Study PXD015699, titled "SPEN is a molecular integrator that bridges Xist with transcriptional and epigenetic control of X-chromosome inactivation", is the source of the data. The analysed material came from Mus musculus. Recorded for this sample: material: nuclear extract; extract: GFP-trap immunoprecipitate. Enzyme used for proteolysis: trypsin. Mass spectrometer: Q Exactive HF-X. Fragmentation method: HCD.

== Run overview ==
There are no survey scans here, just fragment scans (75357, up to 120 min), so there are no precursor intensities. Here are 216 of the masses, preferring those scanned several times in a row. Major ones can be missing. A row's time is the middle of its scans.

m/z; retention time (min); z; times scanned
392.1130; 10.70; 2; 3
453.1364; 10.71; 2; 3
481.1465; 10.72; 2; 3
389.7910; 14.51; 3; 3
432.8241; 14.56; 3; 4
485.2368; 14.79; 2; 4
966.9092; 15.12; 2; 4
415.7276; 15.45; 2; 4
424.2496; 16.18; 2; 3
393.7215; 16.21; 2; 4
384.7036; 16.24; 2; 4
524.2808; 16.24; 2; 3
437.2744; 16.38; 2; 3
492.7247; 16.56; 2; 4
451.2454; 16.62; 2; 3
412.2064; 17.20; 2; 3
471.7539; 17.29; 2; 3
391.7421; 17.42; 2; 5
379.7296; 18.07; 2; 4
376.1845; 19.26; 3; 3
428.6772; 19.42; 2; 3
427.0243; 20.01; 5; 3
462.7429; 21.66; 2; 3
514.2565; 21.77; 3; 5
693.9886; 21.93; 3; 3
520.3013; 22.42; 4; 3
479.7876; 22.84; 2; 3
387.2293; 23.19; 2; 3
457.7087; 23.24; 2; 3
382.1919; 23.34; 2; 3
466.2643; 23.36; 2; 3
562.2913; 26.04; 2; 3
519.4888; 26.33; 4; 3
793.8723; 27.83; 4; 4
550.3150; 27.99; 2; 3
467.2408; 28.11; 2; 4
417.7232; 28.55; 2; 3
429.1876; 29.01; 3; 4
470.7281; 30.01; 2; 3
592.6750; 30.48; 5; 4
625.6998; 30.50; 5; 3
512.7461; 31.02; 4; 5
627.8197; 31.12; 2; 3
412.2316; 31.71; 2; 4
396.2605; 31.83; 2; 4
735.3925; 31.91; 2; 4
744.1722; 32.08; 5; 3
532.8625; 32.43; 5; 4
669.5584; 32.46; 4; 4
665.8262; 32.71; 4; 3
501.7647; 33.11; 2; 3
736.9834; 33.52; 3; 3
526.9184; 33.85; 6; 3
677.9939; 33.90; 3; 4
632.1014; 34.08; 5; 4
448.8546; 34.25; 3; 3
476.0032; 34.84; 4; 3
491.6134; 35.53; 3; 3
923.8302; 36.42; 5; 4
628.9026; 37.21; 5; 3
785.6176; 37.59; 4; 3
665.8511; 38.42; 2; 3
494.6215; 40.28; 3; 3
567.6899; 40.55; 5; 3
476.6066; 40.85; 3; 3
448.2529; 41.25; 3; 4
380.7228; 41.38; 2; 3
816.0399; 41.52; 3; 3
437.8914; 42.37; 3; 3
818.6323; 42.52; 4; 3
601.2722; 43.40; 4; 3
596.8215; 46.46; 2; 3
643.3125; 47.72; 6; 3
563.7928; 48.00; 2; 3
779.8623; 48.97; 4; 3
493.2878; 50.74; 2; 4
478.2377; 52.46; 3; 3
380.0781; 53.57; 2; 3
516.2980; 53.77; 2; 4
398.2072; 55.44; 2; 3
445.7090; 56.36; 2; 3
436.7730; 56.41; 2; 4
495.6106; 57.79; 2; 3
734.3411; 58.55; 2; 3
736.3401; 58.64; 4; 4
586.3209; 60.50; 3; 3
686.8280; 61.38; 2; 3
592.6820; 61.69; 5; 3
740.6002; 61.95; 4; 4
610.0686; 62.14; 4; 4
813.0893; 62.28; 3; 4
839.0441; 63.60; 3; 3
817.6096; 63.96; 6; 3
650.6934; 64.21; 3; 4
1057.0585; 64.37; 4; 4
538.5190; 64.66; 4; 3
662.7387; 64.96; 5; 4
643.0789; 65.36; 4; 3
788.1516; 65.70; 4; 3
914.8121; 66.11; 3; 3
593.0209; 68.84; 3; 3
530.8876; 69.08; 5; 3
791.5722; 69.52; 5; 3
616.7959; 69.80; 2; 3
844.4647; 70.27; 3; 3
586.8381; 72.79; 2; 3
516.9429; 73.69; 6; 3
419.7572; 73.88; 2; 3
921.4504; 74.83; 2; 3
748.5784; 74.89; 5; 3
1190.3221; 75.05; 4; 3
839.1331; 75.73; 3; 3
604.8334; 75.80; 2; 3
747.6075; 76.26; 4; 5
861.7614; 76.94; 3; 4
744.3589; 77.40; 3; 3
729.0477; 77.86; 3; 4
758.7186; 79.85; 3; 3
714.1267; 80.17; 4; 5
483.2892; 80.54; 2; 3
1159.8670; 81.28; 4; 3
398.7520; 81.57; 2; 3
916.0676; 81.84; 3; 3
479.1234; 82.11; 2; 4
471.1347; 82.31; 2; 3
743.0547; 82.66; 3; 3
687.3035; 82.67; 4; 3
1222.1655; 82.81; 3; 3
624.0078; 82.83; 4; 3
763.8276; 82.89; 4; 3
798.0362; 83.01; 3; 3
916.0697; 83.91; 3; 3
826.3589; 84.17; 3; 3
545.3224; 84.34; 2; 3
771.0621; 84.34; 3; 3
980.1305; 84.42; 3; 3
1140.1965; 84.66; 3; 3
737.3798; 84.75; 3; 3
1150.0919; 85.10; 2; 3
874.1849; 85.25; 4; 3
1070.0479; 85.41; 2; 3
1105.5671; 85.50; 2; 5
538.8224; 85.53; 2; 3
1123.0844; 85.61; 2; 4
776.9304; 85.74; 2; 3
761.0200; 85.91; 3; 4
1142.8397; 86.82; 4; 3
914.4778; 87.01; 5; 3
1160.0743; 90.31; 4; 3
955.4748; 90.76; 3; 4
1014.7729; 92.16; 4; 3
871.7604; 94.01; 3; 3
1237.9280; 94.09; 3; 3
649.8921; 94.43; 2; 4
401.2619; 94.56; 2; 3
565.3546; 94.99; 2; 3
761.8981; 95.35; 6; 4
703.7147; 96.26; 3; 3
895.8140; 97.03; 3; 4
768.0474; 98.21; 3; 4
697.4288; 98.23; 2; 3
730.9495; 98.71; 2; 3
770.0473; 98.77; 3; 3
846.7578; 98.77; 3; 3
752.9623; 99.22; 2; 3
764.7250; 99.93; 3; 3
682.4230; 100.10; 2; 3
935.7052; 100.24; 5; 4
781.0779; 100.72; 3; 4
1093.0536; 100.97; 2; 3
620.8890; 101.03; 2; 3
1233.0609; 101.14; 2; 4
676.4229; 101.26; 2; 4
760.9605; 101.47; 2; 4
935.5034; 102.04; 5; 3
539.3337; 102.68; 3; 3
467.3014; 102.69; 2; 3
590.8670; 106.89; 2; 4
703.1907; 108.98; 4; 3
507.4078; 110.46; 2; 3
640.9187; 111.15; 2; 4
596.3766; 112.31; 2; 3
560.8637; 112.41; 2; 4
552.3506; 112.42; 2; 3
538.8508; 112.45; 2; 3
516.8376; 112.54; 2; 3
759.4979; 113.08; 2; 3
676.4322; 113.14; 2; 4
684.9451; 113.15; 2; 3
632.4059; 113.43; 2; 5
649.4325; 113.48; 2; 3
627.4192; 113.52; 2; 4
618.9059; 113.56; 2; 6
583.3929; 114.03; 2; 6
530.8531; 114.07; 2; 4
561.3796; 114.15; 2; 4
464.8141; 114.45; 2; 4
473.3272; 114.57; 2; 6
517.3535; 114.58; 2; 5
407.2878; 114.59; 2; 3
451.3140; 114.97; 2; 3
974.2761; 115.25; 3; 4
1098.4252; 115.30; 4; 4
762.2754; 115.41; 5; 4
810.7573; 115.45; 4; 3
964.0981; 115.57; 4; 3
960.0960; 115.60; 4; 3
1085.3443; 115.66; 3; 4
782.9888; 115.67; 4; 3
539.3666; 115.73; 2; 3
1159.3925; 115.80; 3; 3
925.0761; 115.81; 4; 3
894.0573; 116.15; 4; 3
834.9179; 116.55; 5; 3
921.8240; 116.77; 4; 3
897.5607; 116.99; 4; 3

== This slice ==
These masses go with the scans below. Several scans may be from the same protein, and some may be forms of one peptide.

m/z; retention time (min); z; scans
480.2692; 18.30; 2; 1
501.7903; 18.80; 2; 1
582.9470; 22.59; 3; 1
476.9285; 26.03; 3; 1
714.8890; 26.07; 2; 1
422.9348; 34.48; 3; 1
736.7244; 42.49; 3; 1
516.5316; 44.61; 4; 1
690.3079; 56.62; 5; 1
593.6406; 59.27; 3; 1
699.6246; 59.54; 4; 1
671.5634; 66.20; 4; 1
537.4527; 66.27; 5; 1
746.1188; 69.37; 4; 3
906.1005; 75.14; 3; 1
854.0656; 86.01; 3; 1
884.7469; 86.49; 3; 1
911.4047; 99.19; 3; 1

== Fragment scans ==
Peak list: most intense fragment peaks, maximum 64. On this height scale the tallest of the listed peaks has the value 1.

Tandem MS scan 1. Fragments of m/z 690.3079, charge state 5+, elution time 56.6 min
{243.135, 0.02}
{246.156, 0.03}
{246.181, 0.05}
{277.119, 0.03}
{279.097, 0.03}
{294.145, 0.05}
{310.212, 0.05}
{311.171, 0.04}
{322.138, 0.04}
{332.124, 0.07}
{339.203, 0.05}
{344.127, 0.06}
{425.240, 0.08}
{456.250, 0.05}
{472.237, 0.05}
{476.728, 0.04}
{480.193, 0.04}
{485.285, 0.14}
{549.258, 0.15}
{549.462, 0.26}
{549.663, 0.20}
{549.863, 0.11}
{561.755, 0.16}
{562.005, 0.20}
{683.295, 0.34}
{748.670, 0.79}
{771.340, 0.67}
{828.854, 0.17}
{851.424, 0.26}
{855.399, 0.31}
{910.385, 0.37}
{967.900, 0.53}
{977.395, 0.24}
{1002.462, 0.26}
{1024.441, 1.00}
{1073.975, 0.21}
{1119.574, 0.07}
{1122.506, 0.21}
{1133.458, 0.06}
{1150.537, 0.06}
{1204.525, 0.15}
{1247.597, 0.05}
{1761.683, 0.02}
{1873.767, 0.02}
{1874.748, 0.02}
Best match: DSFDDRGPSLNPVLDYDHGSRSQESGYYDR, fairly confident
Explained peaks: 771.34 [y13++], 828.85 [y14++], 910.39 [y15++], 967.90 [y16++], 1024.44 [y17++], 683.30 [y17+++], 1073.98 [y18++], 1122.51 [y19++], 748.67 [y19+++], 977.40 [b9+], 1204.53 [b11+], 332.12 [b3-H2O+], 480.19 [b9-H2O++], 322.14 [a3+], 279.10 [internal DY], 310.21 [internal PVL], 311.17 [internal NPV], 425.24 [internal PVLD]

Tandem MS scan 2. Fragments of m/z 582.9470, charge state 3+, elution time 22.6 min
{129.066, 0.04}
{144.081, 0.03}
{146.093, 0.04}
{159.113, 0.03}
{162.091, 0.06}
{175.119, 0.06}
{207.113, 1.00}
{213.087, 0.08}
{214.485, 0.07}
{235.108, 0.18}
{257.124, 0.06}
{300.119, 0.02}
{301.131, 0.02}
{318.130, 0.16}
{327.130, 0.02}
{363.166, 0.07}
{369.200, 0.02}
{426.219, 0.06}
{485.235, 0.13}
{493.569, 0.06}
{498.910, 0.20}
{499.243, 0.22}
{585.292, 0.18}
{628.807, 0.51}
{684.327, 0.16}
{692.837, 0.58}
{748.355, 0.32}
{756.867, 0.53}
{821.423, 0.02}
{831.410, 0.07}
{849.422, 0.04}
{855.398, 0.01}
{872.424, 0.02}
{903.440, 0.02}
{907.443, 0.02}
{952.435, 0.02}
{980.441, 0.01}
Best match: SFQQSSLGRDSQGHGR, confident
Explained peaks: 175.12 [y1+], 369.20 [y3+], 426.22 [y4+], 485.24 [y9++], 585.29 [y11++], 628.81 [y12++], 692.84 [y13++], 756.87 [y14++], 235.11 [b2+], 363.17 [b3+], 952.44 [y9-NH3+], 684.33 [y13-NH3++], 748.36 [y14-NH3++], 207.11 [a2+], 257.12 [internal QQ]

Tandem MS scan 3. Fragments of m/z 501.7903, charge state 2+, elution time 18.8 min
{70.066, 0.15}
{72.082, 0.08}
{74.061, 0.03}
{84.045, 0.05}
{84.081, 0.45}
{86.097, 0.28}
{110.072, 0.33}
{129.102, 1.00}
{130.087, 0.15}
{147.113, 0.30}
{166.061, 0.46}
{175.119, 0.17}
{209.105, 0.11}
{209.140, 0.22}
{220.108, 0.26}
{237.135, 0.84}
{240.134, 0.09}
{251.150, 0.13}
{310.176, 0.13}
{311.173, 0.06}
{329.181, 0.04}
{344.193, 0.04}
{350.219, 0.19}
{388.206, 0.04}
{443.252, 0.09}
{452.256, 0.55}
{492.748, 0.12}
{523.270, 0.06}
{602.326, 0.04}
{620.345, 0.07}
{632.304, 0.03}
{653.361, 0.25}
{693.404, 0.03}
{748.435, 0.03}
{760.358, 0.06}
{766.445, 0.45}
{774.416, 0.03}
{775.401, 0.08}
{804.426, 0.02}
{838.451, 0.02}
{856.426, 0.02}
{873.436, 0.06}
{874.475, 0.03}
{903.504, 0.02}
Best match: VHLSQKYK, confident
Explained peaks: 147.11 [y1+], 310.18 [y2+], 653.36 [y5+], 766.45 [y6+], 903.50 [y7+], 452.26 [y7++], 237.14 [b2+], 350.22 [b3+], 693.40 [b6+], 129.10 [y1-H2O+], 130.09 [y1-NH3+], 748.44 [y6-H2O+], 443.25 [y7-H2O++], 838.45 [b7-H2O+], 209.14 [a2+], 251.15 [internal HL], 311.17 [internal LSQ-H2O], 329.18 [internal LSQ], 344.19 [internal SQK], 72.08 [imm. V], 84.05 [imm. Q-NH3], 84.08 [imm. K-NH3], 86.10 [imm. L/I], 110.07 [imm. H]

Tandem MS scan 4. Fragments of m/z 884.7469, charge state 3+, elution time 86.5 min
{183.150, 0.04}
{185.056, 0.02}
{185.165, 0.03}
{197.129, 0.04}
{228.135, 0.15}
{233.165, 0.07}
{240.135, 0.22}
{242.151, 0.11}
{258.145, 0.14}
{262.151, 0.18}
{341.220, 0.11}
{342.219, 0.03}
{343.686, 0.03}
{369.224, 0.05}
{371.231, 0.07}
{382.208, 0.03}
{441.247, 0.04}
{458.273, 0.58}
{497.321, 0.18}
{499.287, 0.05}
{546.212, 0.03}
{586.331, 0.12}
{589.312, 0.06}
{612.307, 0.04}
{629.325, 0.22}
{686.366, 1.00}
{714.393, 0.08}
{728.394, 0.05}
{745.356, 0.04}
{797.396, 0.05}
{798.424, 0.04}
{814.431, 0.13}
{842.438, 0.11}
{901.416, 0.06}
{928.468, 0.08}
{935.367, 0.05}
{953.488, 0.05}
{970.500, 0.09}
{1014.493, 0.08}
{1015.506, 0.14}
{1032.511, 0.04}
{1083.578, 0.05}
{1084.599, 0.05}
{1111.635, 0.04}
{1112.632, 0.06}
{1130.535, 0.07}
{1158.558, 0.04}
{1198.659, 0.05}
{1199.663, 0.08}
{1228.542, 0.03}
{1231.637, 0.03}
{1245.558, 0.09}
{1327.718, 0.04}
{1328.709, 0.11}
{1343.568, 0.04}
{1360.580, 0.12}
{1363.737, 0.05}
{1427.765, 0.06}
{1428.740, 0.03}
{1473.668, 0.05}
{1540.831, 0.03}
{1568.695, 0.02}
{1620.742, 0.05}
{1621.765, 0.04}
Best match: ASVLQMDSSIFLDDDSNQPMPVSR, confident
Explained peaks: 262.15 [y2+], 458.27 [y4+], 589.31 [y5+], 686.37 [y6+], 343.69 [y6++], 814.43 [y7+], 928.47 [y8+], 1015.51 [y9+], 1130.54 [y10+], 1245.56 [y11+], 1360.58 [y12+], 1473.67 [y13+], 1620.74 [y14+], 258.15 [b3+], 371.23 [b4+], 499.29 [b5+], 745.36 [b7+], 1032.51 [b10+], 441.25 [y4-NH3+], 797.40 [y7-NH3+], 1228.54 [y11-NH3+], 1343.57 [y12-NH3+], 240.14 [b3-H2O+], 901.42 [b9-H2O+], 1014.49 [b10-H2O+], 197.13 [internal PV], 242.15 [internal LQ], 341.22 [internal VLQ]

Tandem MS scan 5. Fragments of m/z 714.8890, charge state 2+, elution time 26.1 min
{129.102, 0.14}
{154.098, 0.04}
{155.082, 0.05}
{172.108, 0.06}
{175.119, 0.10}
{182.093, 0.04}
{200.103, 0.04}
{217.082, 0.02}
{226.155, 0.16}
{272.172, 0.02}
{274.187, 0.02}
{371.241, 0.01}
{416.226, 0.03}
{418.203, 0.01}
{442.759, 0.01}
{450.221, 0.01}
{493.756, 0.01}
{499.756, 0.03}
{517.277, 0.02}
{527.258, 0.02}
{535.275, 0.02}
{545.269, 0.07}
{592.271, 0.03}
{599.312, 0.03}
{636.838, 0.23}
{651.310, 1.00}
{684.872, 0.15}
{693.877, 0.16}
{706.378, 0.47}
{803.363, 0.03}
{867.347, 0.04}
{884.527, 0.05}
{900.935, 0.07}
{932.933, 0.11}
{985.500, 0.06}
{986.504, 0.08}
Best match: SATREPPYRVPR, fairly confident
Explained peaks: 175.12 [y1+], 272.17 [y2+], 371.24 [y3+], 442.76 [y7++], 416.23 [b4+], 545.27 [b5+], 527.26 [b5-H2O+], 517.28 [a5+], 706.38 [precursor-NH3++]

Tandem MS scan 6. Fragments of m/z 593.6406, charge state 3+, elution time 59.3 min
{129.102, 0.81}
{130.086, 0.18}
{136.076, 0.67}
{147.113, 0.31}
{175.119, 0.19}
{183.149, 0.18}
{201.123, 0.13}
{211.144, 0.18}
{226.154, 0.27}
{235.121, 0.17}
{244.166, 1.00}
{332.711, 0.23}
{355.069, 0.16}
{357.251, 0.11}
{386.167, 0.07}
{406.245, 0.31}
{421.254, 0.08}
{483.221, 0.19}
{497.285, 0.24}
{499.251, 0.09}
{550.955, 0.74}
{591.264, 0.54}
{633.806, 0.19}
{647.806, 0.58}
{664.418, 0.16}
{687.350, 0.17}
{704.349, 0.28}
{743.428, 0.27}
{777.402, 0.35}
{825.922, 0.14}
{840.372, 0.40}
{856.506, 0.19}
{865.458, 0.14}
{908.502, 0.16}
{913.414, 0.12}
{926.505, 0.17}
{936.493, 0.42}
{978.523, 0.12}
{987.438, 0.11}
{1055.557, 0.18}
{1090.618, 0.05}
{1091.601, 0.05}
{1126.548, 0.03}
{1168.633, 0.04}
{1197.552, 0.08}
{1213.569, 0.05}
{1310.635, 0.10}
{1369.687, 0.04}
Best match: GAPPSSNIEDFHGLLPK, confident
Explained peaks: 147.11 [y1+], 244.17 [y2+], 357.25 [y3+], 664.42 [y6+], 332.71 [y6++], 406.25 [y7++], 926.51 [y8+], 1055.56 [y9+], 1168.63 [y10+], 1369.69 [y12+], 777.40 [y14++], 825.92 [y15++], 550.96 [y15+++], 129.10 [y1-H2O+], 130.09 [y1-NH3+], 226.15 [y2-H2O+], 908.50 [y8-H2O+], 386.17 [internal PSSN], 421.25 [internal HGLL], 483.22 [internal PPSSN], 499.25 [internal PSSNI]

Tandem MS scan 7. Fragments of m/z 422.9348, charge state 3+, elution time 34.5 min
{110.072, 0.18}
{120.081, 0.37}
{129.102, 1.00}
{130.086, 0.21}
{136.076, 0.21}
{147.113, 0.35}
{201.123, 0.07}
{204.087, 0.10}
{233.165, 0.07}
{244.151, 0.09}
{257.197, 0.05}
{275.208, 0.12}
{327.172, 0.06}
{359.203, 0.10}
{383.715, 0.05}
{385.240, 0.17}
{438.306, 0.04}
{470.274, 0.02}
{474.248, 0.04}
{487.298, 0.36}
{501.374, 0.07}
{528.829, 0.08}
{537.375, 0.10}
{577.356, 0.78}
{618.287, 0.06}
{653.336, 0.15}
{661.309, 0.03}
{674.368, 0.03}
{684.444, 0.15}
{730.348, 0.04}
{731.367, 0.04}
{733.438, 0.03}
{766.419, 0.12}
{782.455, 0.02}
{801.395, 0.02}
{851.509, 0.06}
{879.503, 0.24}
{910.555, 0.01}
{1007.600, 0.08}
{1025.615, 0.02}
Best match: IPNRGIDLLKK, fairly confident
Explained peaks: 147.11 [y1+], 275.21 [y2+], 501.37 [y4+], 528.83 [y9++], 577.36 [y10++], 766.42 [b7+], 383.72 [b7++], 879.50 [b8+], 129.10 [y1-H2O+], 130.09 [y1-NH3+], 257.20 [y2-H2O+], 385.24 [y7-NH3++], 851.51 [a8+], 653.34 [internal PNRGID]

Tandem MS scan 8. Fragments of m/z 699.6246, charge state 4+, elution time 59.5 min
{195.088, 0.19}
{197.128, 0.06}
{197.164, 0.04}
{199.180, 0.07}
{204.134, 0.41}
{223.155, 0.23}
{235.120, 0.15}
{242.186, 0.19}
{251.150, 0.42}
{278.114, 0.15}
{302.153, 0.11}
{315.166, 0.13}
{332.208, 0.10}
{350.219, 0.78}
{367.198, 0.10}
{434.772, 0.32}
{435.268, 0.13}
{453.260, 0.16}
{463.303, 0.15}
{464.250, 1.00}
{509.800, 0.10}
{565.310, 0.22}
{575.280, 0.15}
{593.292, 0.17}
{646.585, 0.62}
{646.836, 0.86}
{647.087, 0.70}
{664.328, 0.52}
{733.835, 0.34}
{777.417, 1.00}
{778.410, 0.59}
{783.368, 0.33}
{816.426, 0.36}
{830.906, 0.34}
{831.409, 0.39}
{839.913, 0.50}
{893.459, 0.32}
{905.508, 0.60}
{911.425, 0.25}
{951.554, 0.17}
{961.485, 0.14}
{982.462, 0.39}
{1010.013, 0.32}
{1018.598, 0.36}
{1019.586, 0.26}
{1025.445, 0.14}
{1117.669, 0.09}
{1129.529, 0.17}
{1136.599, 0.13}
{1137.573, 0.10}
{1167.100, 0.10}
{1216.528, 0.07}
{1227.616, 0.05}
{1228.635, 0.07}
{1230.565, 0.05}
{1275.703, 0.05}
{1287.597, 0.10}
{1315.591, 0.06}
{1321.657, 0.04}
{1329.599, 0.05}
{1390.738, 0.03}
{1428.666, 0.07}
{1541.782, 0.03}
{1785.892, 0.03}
Best match: VIHLSNLPHSGYSDSAVLKLAEPYGK, confident
Explained peaks: 204.13 [y2+], 367.20 [y3+], 464.25 [y4+], 593.29 [y5+], 664.33 [y6+], 777.42 [y7+], 905.51 [y8+], 453.26 [y8++], 1018.60 [y9+], 509.80 [y9++], 1117.67 [y10+], 961.49 [y18++], 1010.01 [y19++], 1167.10 [y22++], 646.59 [y24++++], 350.22 [b3+], 463.30 [b4+], 839.91 [b16++], 575.28 [y5-H2O+], 332.21 [b3-H2O+], 830.91 [b16-H2O++], 223.16 [internal IH-CO], 235.12 [internal PH], 242.19 [internal LK], 251.15 [internal IH], 315.17 [internal LSN], 646.84 [y24++++ 13C], 647.09 [y24++++ 13C2], 831.41 [b16-H2O++ 13C]

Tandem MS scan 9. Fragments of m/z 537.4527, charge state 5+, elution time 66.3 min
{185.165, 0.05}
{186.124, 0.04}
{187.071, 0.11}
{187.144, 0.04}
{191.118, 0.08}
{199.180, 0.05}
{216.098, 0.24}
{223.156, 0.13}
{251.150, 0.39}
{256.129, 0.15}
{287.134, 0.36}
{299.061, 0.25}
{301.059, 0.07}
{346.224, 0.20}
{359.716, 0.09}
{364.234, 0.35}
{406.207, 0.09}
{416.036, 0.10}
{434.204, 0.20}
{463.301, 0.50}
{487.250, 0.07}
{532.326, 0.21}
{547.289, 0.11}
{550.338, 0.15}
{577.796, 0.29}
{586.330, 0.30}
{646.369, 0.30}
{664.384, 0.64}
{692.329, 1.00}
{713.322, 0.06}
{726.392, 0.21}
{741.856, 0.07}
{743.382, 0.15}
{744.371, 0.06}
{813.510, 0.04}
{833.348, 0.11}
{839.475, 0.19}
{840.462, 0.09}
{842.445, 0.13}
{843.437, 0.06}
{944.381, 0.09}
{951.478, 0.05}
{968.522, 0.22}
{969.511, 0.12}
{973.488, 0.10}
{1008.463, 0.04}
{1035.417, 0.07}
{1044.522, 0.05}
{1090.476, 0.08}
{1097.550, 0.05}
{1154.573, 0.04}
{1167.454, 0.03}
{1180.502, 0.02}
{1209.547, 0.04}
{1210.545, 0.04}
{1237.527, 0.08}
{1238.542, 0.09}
Best match: SQAFIEMETREDAMAMVDHCLKK, fairly confident
Explained peaks: 743.38 [y6+], 842.45 [y7+], 973.49 [y8+], 487.25 [y8++], 1044.52 [y9+], 216.10 [b2+], 287.13 [b3+], 434.20 [b4+], 547.29 [b5+], 406.21 [a4+]
Looks chimeric with: HLLVSNVGGDGEEIERFFK, 4+, precursor 537.28. Ions: 251.15 [b2+], 364.23 [b3+], 463.30 [b4+], 726.39 [y5+], 839.48 [y6+], 968.52 [y7+], 1154.57 [y9+]

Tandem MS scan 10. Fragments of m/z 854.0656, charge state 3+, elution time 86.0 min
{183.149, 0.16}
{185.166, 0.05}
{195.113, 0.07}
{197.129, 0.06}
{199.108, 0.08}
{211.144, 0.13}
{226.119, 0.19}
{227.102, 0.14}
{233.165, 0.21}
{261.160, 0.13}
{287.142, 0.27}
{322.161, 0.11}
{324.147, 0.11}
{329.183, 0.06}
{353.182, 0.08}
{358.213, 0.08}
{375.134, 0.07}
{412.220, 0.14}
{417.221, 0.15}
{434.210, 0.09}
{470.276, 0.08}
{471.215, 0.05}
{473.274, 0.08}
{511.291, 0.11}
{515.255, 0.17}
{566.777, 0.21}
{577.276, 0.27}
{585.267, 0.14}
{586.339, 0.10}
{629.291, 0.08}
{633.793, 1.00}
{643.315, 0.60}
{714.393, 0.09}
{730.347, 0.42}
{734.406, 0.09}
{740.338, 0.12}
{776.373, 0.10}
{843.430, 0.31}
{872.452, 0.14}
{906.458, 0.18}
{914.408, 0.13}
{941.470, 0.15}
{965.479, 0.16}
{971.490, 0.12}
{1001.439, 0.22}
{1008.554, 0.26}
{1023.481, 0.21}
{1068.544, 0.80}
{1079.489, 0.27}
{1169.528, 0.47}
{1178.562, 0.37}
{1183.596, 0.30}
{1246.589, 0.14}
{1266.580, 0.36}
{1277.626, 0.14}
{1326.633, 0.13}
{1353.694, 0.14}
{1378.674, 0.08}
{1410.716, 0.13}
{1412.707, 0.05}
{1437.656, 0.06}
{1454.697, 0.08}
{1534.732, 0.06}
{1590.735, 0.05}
Best match: FFGNVELMQDLPPASSSYPSMSR, fairly confident
Explained peaks: 577.28 [y5+], 740.34 [y6+], 914.41 [y8+], 1001.44 [y9+], 1169.53 [y11+], 585.27 [y11++], 1266.58 [y12+], 633.79 [y12++], 353.18 [internal PPAS], 375.13 [internal MQD]
Looks chimeric with: SIQTVVSCLFNPENR, 2+, precursor 853.93. Ions: 329.18 [b3+], 515.26 [y4+], 776.37 [y6+], 1079.49 [y9+], 1178.56 [y10+], 1277.63 [y11+], 1378.67 [y12+]

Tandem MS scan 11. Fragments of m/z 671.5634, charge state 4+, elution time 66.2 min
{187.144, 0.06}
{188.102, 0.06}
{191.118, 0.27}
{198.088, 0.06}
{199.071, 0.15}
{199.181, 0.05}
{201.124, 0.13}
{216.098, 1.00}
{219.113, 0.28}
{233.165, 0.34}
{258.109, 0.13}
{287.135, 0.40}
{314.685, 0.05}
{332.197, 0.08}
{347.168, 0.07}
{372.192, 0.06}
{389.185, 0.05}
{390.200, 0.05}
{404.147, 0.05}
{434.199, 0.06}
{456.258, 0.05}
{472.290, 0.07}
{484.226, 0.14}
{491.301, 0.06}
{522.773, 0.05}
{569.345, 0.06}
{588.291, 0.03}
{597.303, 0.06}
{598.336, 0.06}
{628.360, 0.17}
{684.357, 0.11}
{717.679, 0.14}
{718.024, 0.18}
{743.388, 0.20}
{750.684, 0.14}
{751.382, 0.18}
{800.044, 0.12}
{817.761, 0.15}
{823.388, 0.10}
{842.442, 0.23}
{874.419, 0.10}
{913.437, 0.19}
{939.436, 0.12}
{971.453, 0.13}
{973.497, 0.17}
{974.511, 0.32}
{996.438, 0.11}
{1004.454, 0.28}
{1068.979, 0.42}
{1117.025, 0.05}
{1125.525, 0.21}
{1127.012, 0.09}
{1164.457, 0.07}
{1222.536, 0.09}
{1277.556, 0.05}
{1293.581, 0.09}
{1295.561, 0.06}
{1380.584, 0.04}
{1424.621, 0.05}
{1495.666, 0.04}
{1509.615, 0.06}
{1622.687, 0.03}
The same neutral mass as scan 9, in a different charge state and at about the same time. Shared peaks include that scan's b2+, b3+, b4+, y6+ and y8+.
Best match: SQAFIEMETREDAMAMVDHCLKK, confident
Explained peaks: 491.30 [y4+], 628.36 [y5+], 314.69 [y5++], 743.39 [y6+], 973.50 [y8+], 522.77 [y9++], 588.29 [y10++], 874.42 [y15++], 1004.45 [y17++], 1068.98 [y18++], 1125.53 [y19++], 750.68 [y19+++], 823.39 [y21+++], 216.10 [b2+], 287.14 [b3+], 434.20 [b4+], 198.09 [b2-H2O+], 199.07 [b2-NH3+], 1622.69 [b14-NH3+], 188.10 [a2+], 191.12 [internal AF-CO], 219.11 [internal AF], 332.20 [internal AFI], 372.19 [internal FIE-H2O], 390.20 [internal FIE]

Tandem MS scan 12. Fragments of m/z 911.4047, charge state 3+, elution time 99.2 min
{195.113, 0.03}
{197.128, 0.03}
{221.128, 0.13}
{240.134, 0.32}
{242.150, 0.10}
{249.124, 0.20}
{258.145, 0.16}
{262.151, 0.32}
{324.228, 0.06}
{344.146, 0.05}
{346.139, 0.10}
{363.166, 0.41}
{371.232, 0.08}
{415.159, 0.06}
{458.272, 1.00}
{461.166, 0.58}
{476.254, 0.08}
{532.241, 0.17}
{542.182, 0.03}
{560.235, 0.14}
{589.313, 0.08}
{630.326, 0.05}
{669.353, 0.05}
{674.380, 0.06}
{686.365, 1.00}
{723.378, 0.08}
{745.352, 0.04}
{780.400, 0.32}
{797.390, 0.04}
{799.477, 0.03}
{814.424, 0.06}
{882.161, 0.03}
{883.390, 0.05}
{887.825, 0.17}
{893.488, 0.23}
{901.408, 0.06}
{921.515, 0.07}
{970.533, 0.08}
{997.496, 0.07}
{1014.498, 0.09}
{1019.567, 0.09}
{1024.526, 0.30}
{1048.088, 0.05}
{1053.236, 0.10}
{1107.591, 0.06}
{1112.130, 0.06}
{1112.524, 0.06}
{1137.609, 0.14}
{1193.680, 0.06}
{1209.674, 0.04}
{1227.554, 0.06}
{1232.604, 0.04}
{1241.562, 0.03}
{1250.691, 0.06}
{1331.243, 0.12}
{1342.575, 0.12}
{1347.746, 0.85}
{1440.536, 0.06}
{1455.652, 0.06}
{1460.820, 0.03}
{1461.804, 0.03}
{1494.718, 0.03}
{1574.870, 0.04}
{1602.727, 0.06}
Compared with scan 4, this peptide measures about 79.97 Da heavier. Recurring here: scan 4's b3+, b4+, b7+, y2+, y4+, y5+, y6+ and y7+. Moved by the same mass: scan 4's y12+ to 1440.54.
Best match: ASVLQMDSSIFLDDDS[Phospho]NQPMPVSR, fairly confident
Explained peaks: 262.15 [y2+], 458.27 [y4+], 589.31 [y5+], 686.37 [y6+], 814.42 [y7+], 1440.54 [y12+], 258.15 [b3+], 371.23 [b4+], 630.33 [b6+], 745.35 [b7+], 221.13 [y4-NH3++], 797.39 [y7-NH3+], 997.50 [y9-H3PO4+], 1112.52 [y10-H3PO4+], 1342.58 [y12-H3PO4+], 1455.65 [y13-H3PO4+], 1602.73 [y14-H3PO4+], 240.13 [b3-H2O+], 901.41 [b9-H2O+], 1014.50 [b10-H2O+], 197.13 [internal PV], 242.15 [internal LQ], 344.15 [internal LDD]

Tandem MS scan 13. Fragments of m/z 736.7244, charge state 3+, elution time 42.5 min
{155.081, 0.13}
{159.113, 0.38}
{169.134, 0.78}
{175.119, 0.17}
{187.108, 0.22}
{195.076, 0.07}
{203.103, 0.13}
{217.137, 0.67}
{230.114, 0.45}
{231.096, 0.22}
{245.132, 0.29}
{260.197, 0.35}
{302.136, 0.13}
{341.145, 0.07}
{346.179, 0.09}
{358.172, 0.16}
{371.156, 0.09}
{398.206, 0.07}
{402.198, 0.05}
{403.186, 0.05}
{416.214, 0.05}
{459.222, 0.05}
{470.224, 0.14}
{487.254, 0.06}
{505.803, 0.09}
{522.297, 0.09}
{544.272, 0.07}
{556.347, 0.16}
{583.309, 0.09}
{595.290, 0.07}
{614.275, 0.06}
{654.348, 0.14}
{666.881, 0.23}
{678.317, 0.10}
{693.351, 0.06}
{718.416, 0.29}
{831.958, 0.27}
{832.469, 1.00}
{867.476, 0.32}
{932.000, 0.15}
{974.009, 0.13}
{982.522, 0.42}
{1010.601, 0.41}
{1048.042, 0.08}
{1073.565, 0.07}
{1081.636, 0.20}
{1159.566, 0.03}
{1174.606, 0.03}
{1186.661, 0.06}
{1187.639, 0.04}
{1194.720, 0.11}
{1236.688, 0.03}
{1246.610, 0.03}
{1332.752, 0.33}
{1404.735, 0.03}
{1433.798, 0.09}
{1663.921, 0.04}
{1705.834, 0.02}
Best match: LMTEATQTPSSSKKPVFDLK, confident
Explained peaks: 260.20 [y2+], 522.30 [y4+], 718.42 [y6+], 1332.75 [y12+], 666.88 [y12++], 1433.80 [y13+], 831.96 [y15++], 867.48 [y16++], 932.00 [y17++], 982.52 [y18++], 1048.04 [y19++], 245.13 [b2+], 346.18 [b3+], 974.01 [y18-NH3++], 217.14 [a2+], 302.14 [internal TEA], 402.20 [internal ATQT], 403.19 [internal TEAT], 459.22 [internal PVFD], 487.25 [internal PSSSK]
Looks chimeric with: SVTQQPGSEVIAPQKTPAQLK, 3+, precursor 736.41. Ions: 187.11 [b2+], 416.21 [b4+], 544.27 [b5+], 556.35 [y5+], 1010.60 [y9+], 1081.64 [y10+], 1194.72 [y11+]

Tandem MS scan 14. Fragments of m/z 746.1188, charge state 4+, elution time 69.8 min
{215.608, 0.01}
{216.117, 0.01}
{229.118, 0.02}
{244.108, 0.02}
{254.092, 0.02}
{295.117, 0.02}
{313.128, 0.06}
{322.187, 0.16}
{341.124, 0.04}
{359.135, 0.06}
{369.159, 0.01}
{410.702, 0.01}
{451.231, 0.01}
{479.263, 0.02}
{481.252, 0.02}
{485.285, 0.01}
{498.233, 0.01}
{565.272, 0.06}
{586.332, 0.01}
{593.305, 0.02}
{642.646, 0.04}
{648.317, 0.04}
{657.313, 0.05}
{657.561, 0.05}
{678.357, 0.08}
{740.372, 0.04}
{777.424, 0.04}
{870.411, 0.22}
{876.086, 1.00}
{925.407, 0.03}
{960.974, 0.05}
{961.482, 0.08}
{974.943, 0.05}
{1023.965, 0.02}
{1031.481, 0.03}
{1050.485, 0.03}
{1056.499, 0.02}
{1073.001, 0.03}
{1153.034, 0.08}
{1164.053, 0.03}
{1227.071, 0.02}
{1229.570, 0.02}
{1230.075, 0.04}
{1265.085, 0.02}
Best match: no peptide assigned

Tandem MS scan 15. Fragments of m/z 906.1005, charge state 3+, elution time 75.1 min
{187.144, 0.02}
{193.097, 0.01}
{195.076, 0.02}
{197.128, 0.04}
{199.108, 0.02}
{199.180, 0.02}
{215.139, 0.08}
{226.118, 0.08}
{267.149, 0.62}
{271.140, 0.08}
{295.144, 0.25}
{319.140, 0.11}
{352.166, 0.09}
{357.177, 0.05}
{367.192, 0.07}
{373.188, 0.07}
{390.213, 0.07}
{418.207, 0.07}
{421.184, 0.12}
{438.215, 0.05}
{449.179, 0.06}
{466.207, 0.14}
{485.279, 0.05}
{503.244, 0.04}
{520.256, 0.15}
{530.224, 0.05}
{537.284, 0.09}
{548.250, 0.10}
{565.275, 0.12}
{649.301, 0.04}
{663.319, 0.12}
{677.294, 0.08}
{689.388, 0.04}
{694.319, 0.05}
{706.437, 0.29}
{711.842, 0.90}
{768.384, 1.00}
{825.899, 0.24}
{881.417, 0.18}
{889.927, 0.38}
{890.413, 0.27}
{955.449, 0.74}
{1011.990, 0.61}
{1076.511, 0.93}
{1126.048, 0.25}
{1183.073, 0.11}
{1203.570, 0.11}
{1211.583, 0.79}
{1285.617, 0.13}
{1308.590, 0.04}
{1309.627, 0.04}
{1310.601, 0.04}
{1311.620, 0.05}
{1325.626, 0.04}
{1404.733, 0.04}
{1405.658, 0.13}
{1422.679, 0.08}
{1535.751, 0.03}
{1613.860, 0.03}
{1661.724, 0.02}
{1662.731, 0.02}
Relative to scan 10, this peptide measures about 156.10 Da heavier. Shifted by that mass, divided by the ion's charge: scan 10's y11+ to 1325.63 (y12+ here), y11++ to 663.32 (y12++ here), y12+ to 1422.68 (y13+ here), y12++ to 711.84 (y13++ here).
Best match: FFGNVELMQDLPPASSSYPSMSRR, confident
Explained peaks: 367.19 [y6++], 1325.63 [y12+], 663.32 [y12++], 1422.68 [y13+], 711.84 [y13++], 1535.75 [y14+], 768.38 [y14++], 825.90 [y15++], 889.93 [y16++], 955.45 [y17++], 1011.99 [y18++], 1076.51 [y19++], 1126.05 [y20++], 1183.07 [y21++], 1211.58 [y22++], 295.14 [b2+], 352.17 [b3+], 466.21 [b4+], 565.28 [b5+], 694.32 [b6+], 1308.59 [y12-NH3+], 1405.66 [y13-NH3+], 881.42 [y16-NH3++], 449.18 [b4-NH3+], 548.25 [b5-NH3+], 677.29 [b6-NH3+], 267.15 [a2+], 438.22 [a4+], 537.28 [a5+], 271.14 [internal GNV], 319.14 [internal FGN], 357.18 [internal QDL], 373.19 [internal LMQ], 418.21 [internal FGNV]

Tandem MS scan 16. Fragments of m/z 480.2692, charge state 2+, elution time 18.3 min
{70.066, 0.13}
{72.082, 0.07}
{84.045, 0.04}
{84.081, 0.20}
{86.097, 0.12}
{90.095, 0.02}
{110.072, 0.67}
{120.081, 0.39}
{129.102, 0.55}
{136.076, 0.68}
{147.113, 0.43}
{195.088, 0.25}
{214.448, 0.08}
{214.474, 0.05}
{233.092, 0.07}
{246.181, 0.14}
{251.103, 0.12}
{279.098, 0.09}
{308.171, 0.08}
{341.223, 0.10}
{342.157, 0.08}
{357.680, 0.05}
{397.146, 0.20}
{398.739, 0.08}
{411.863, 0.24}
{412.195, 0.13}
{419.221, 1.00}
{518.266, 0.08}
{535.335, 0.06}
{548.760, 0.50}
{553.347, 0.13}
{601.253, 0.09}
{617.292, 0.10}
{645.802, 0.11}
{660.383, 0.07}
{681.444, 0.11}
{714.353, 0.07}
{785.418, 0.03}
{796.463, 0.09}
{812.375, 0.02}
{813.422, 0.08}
Best match: YDKGHLVK, confident
Explained peaks: 147.11 [y1+], 246.18 [y2+], 553.35 [y5+], 681.44 [y6+], 341.22 [y6++], 796.46 [y7+], 398.74 [y7++], 279.10 [b2+], 714.35 [b6+], 357.68 [b6++], 813.42 [b7+], 129.10 [y1-H2O+], 251.10 [a2+], 195.09 [internal GH], 308.17 [internal GHL], 72.08 [imm. V], 84.08 [imm. K-NH3], 86.10 [imm. L/I], 110.07 [imm. H], 136.08 [imm. Y]

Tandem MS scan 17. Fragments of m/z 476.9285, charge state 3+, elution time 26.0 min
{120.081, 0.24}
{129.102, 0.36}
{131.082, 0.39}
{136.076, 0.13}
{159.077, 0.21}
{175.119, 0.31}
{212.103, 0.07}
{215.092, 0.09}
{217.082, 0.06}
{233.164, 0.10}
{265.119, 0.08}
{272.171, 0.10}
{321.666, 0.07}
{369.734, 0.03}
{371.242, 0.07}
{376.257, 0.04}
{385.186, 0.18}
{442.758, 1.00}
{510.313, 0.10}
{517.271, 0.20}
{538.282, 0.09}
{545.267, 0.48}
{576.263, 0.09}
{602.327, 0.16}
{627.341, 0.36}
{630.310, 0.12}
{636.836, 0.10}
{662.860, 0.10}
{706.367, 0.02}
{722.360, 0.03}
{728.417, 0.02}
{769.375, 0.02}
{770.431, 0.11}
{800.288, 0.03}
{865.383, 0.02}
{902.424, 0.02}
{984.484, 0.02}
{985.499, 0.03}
Same neutral mass as scan 5, in a different charge state and at about the same time. Shared peaks include that scan's b5+, y1+, y2+, y3+ and y7++.
Best match: SATREPPYRVPR, confident
Explained peaks: 175.12 [y1+], 272.17 [y2+], 371.24 [y3+], 442.76 [y7++], 159.08 [b2+], 545.27 [b5+], 321.67 [b6++], 510.31 [y4-NH3+], 770.43 [y6-NH3+], 627.34 [y10-NH3++], 662.86 [y11-NH3++], 131.08 [a2+], 517.27 [a5+], 136.08 [imm. Y]

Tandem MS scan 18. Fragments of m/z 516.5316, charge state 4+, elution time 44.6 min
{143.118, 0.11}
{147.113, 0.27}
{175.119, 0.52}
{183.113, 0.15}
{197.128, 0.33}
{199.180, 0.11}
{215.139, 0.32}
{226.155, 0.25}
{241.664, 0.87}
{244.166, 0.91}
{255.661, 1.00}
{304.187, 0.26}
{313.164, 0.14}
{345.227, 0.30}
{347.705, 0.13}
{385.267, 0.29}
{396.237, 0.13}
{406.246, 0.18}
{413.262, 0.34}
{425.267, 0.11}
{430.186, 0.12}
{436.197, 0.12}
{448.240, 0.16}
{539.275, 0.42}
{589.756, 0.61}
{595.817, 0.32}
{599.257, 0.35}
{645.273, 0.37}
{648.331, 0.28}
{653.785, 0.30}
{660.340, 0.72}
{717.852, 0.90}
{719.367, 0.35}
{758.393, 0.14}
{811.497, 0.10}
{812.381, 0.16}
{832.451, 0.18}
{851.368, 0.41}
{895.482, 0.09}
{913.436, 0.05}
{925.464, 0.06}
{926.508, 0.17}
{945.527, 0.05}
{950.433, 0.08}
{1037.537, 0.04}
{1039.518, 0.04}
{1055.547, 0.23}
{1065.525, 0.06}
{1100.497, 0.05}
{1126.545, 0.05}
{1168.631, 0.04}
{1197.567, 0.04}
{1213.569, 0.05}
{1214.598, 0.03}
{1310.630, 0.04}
Relative to scan 6, this peptide measures about 284.20 Da heavier. The peaks in common include scan 6's y1+, y2+, y7++, y8+, y9+ and y10+.
Best match: KRGAPPSSNIEDFHGLLPK, confident
Explained peaks: 147.11 [y1+], 244.17 [y2+], 406.25 [y7++], 926.51 [y8+], 1055.55 [y9+], 1168.63 [y10+], 413.26 [b4+], 255.66 [b5++], 304.19 [b6++], 347.71 [b7++], 895.48 [b9+], 448.24 [b9++], 226.16 [y2-H2O+], 1037.54 [y9-H2O+], 396.24 [b4-NH3+], 385.27 [a4+]

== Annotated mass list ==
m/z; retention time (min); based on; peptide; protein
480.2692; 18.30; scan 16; YDKGHLVK; UPF0688 protein C1orf174 homolog (Q80WR5)
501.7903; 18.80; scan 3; VHLSQKYK; Matr3
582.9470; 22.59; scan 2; SFQQSSLGRDSQGHGR; Matr3
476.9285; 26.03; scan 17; SATREPPYRVPR; Matr3
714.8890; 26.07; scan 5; SATREPPYRVPR; Matr3
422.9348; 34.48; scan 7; IPNRGIDLLKK; Matr3
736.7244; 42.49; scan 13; LMTEATQTPSSSKKPVFDLK; Nusap1
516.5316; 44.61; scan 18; KRGAPPSSNIEDFHGLLPK; Matr3
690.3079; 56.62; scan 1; DSFDDRGPSLNPVLDYDHGSRSQESGYYDR; Matr3
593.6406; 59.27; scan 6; GAPPSSNIEDFHGLLPK; Matr3
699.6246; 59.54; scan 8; VIHLSNLPHSGYSDSAVLKLAEPYGK; Matr3
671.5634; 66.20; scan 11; SQAFIEMETREDAMAMVDHCLKK; Matr3
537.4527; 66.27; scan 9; SQAFIEMETREDAMAMVDHCLKK; Matr3
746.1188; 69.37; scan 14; unknown; -
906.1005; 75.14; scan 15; FFGNVELMQDLPPASSSYPSMSRR; UPF0688 protein C1orf174 homolog (Q80WR5)
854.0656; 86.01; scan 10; FFGNVELMQDLPPASSSYPSMSR; UPF0688 protein C1orf174 homolog (Q80WR5)
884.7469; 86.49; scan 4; ASVLQMDSSIFLDDDSNQPMPVSR; UPF0688 protein C1orf174 homolog (Q80WR5)
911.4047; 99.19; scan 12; ASVLQMDSSIFLDDDS[Phospho]NQPMPVSR; UPF0688 protein C1orf174 homolog (Q80WR5)

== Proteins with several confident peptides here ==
- Scans 1, 2, 3, 5, 6, 7, 8, 9, 11, 17 and 18: 9 peptides of Matrin-3 (Matr3, Q8K310). These scans cover residues 4-19, 164-175, 187-216, 269-287, 468-475, 497-522, 533-555 and 579-589 of its 846 residues.
- Scans 4, 10, 12, 15 and 16: 4 peptides of UPF0688 protein C1orf174 homolog (Q80WR5). These scans cover residues 61-68 and 165-212 of its 230 residues.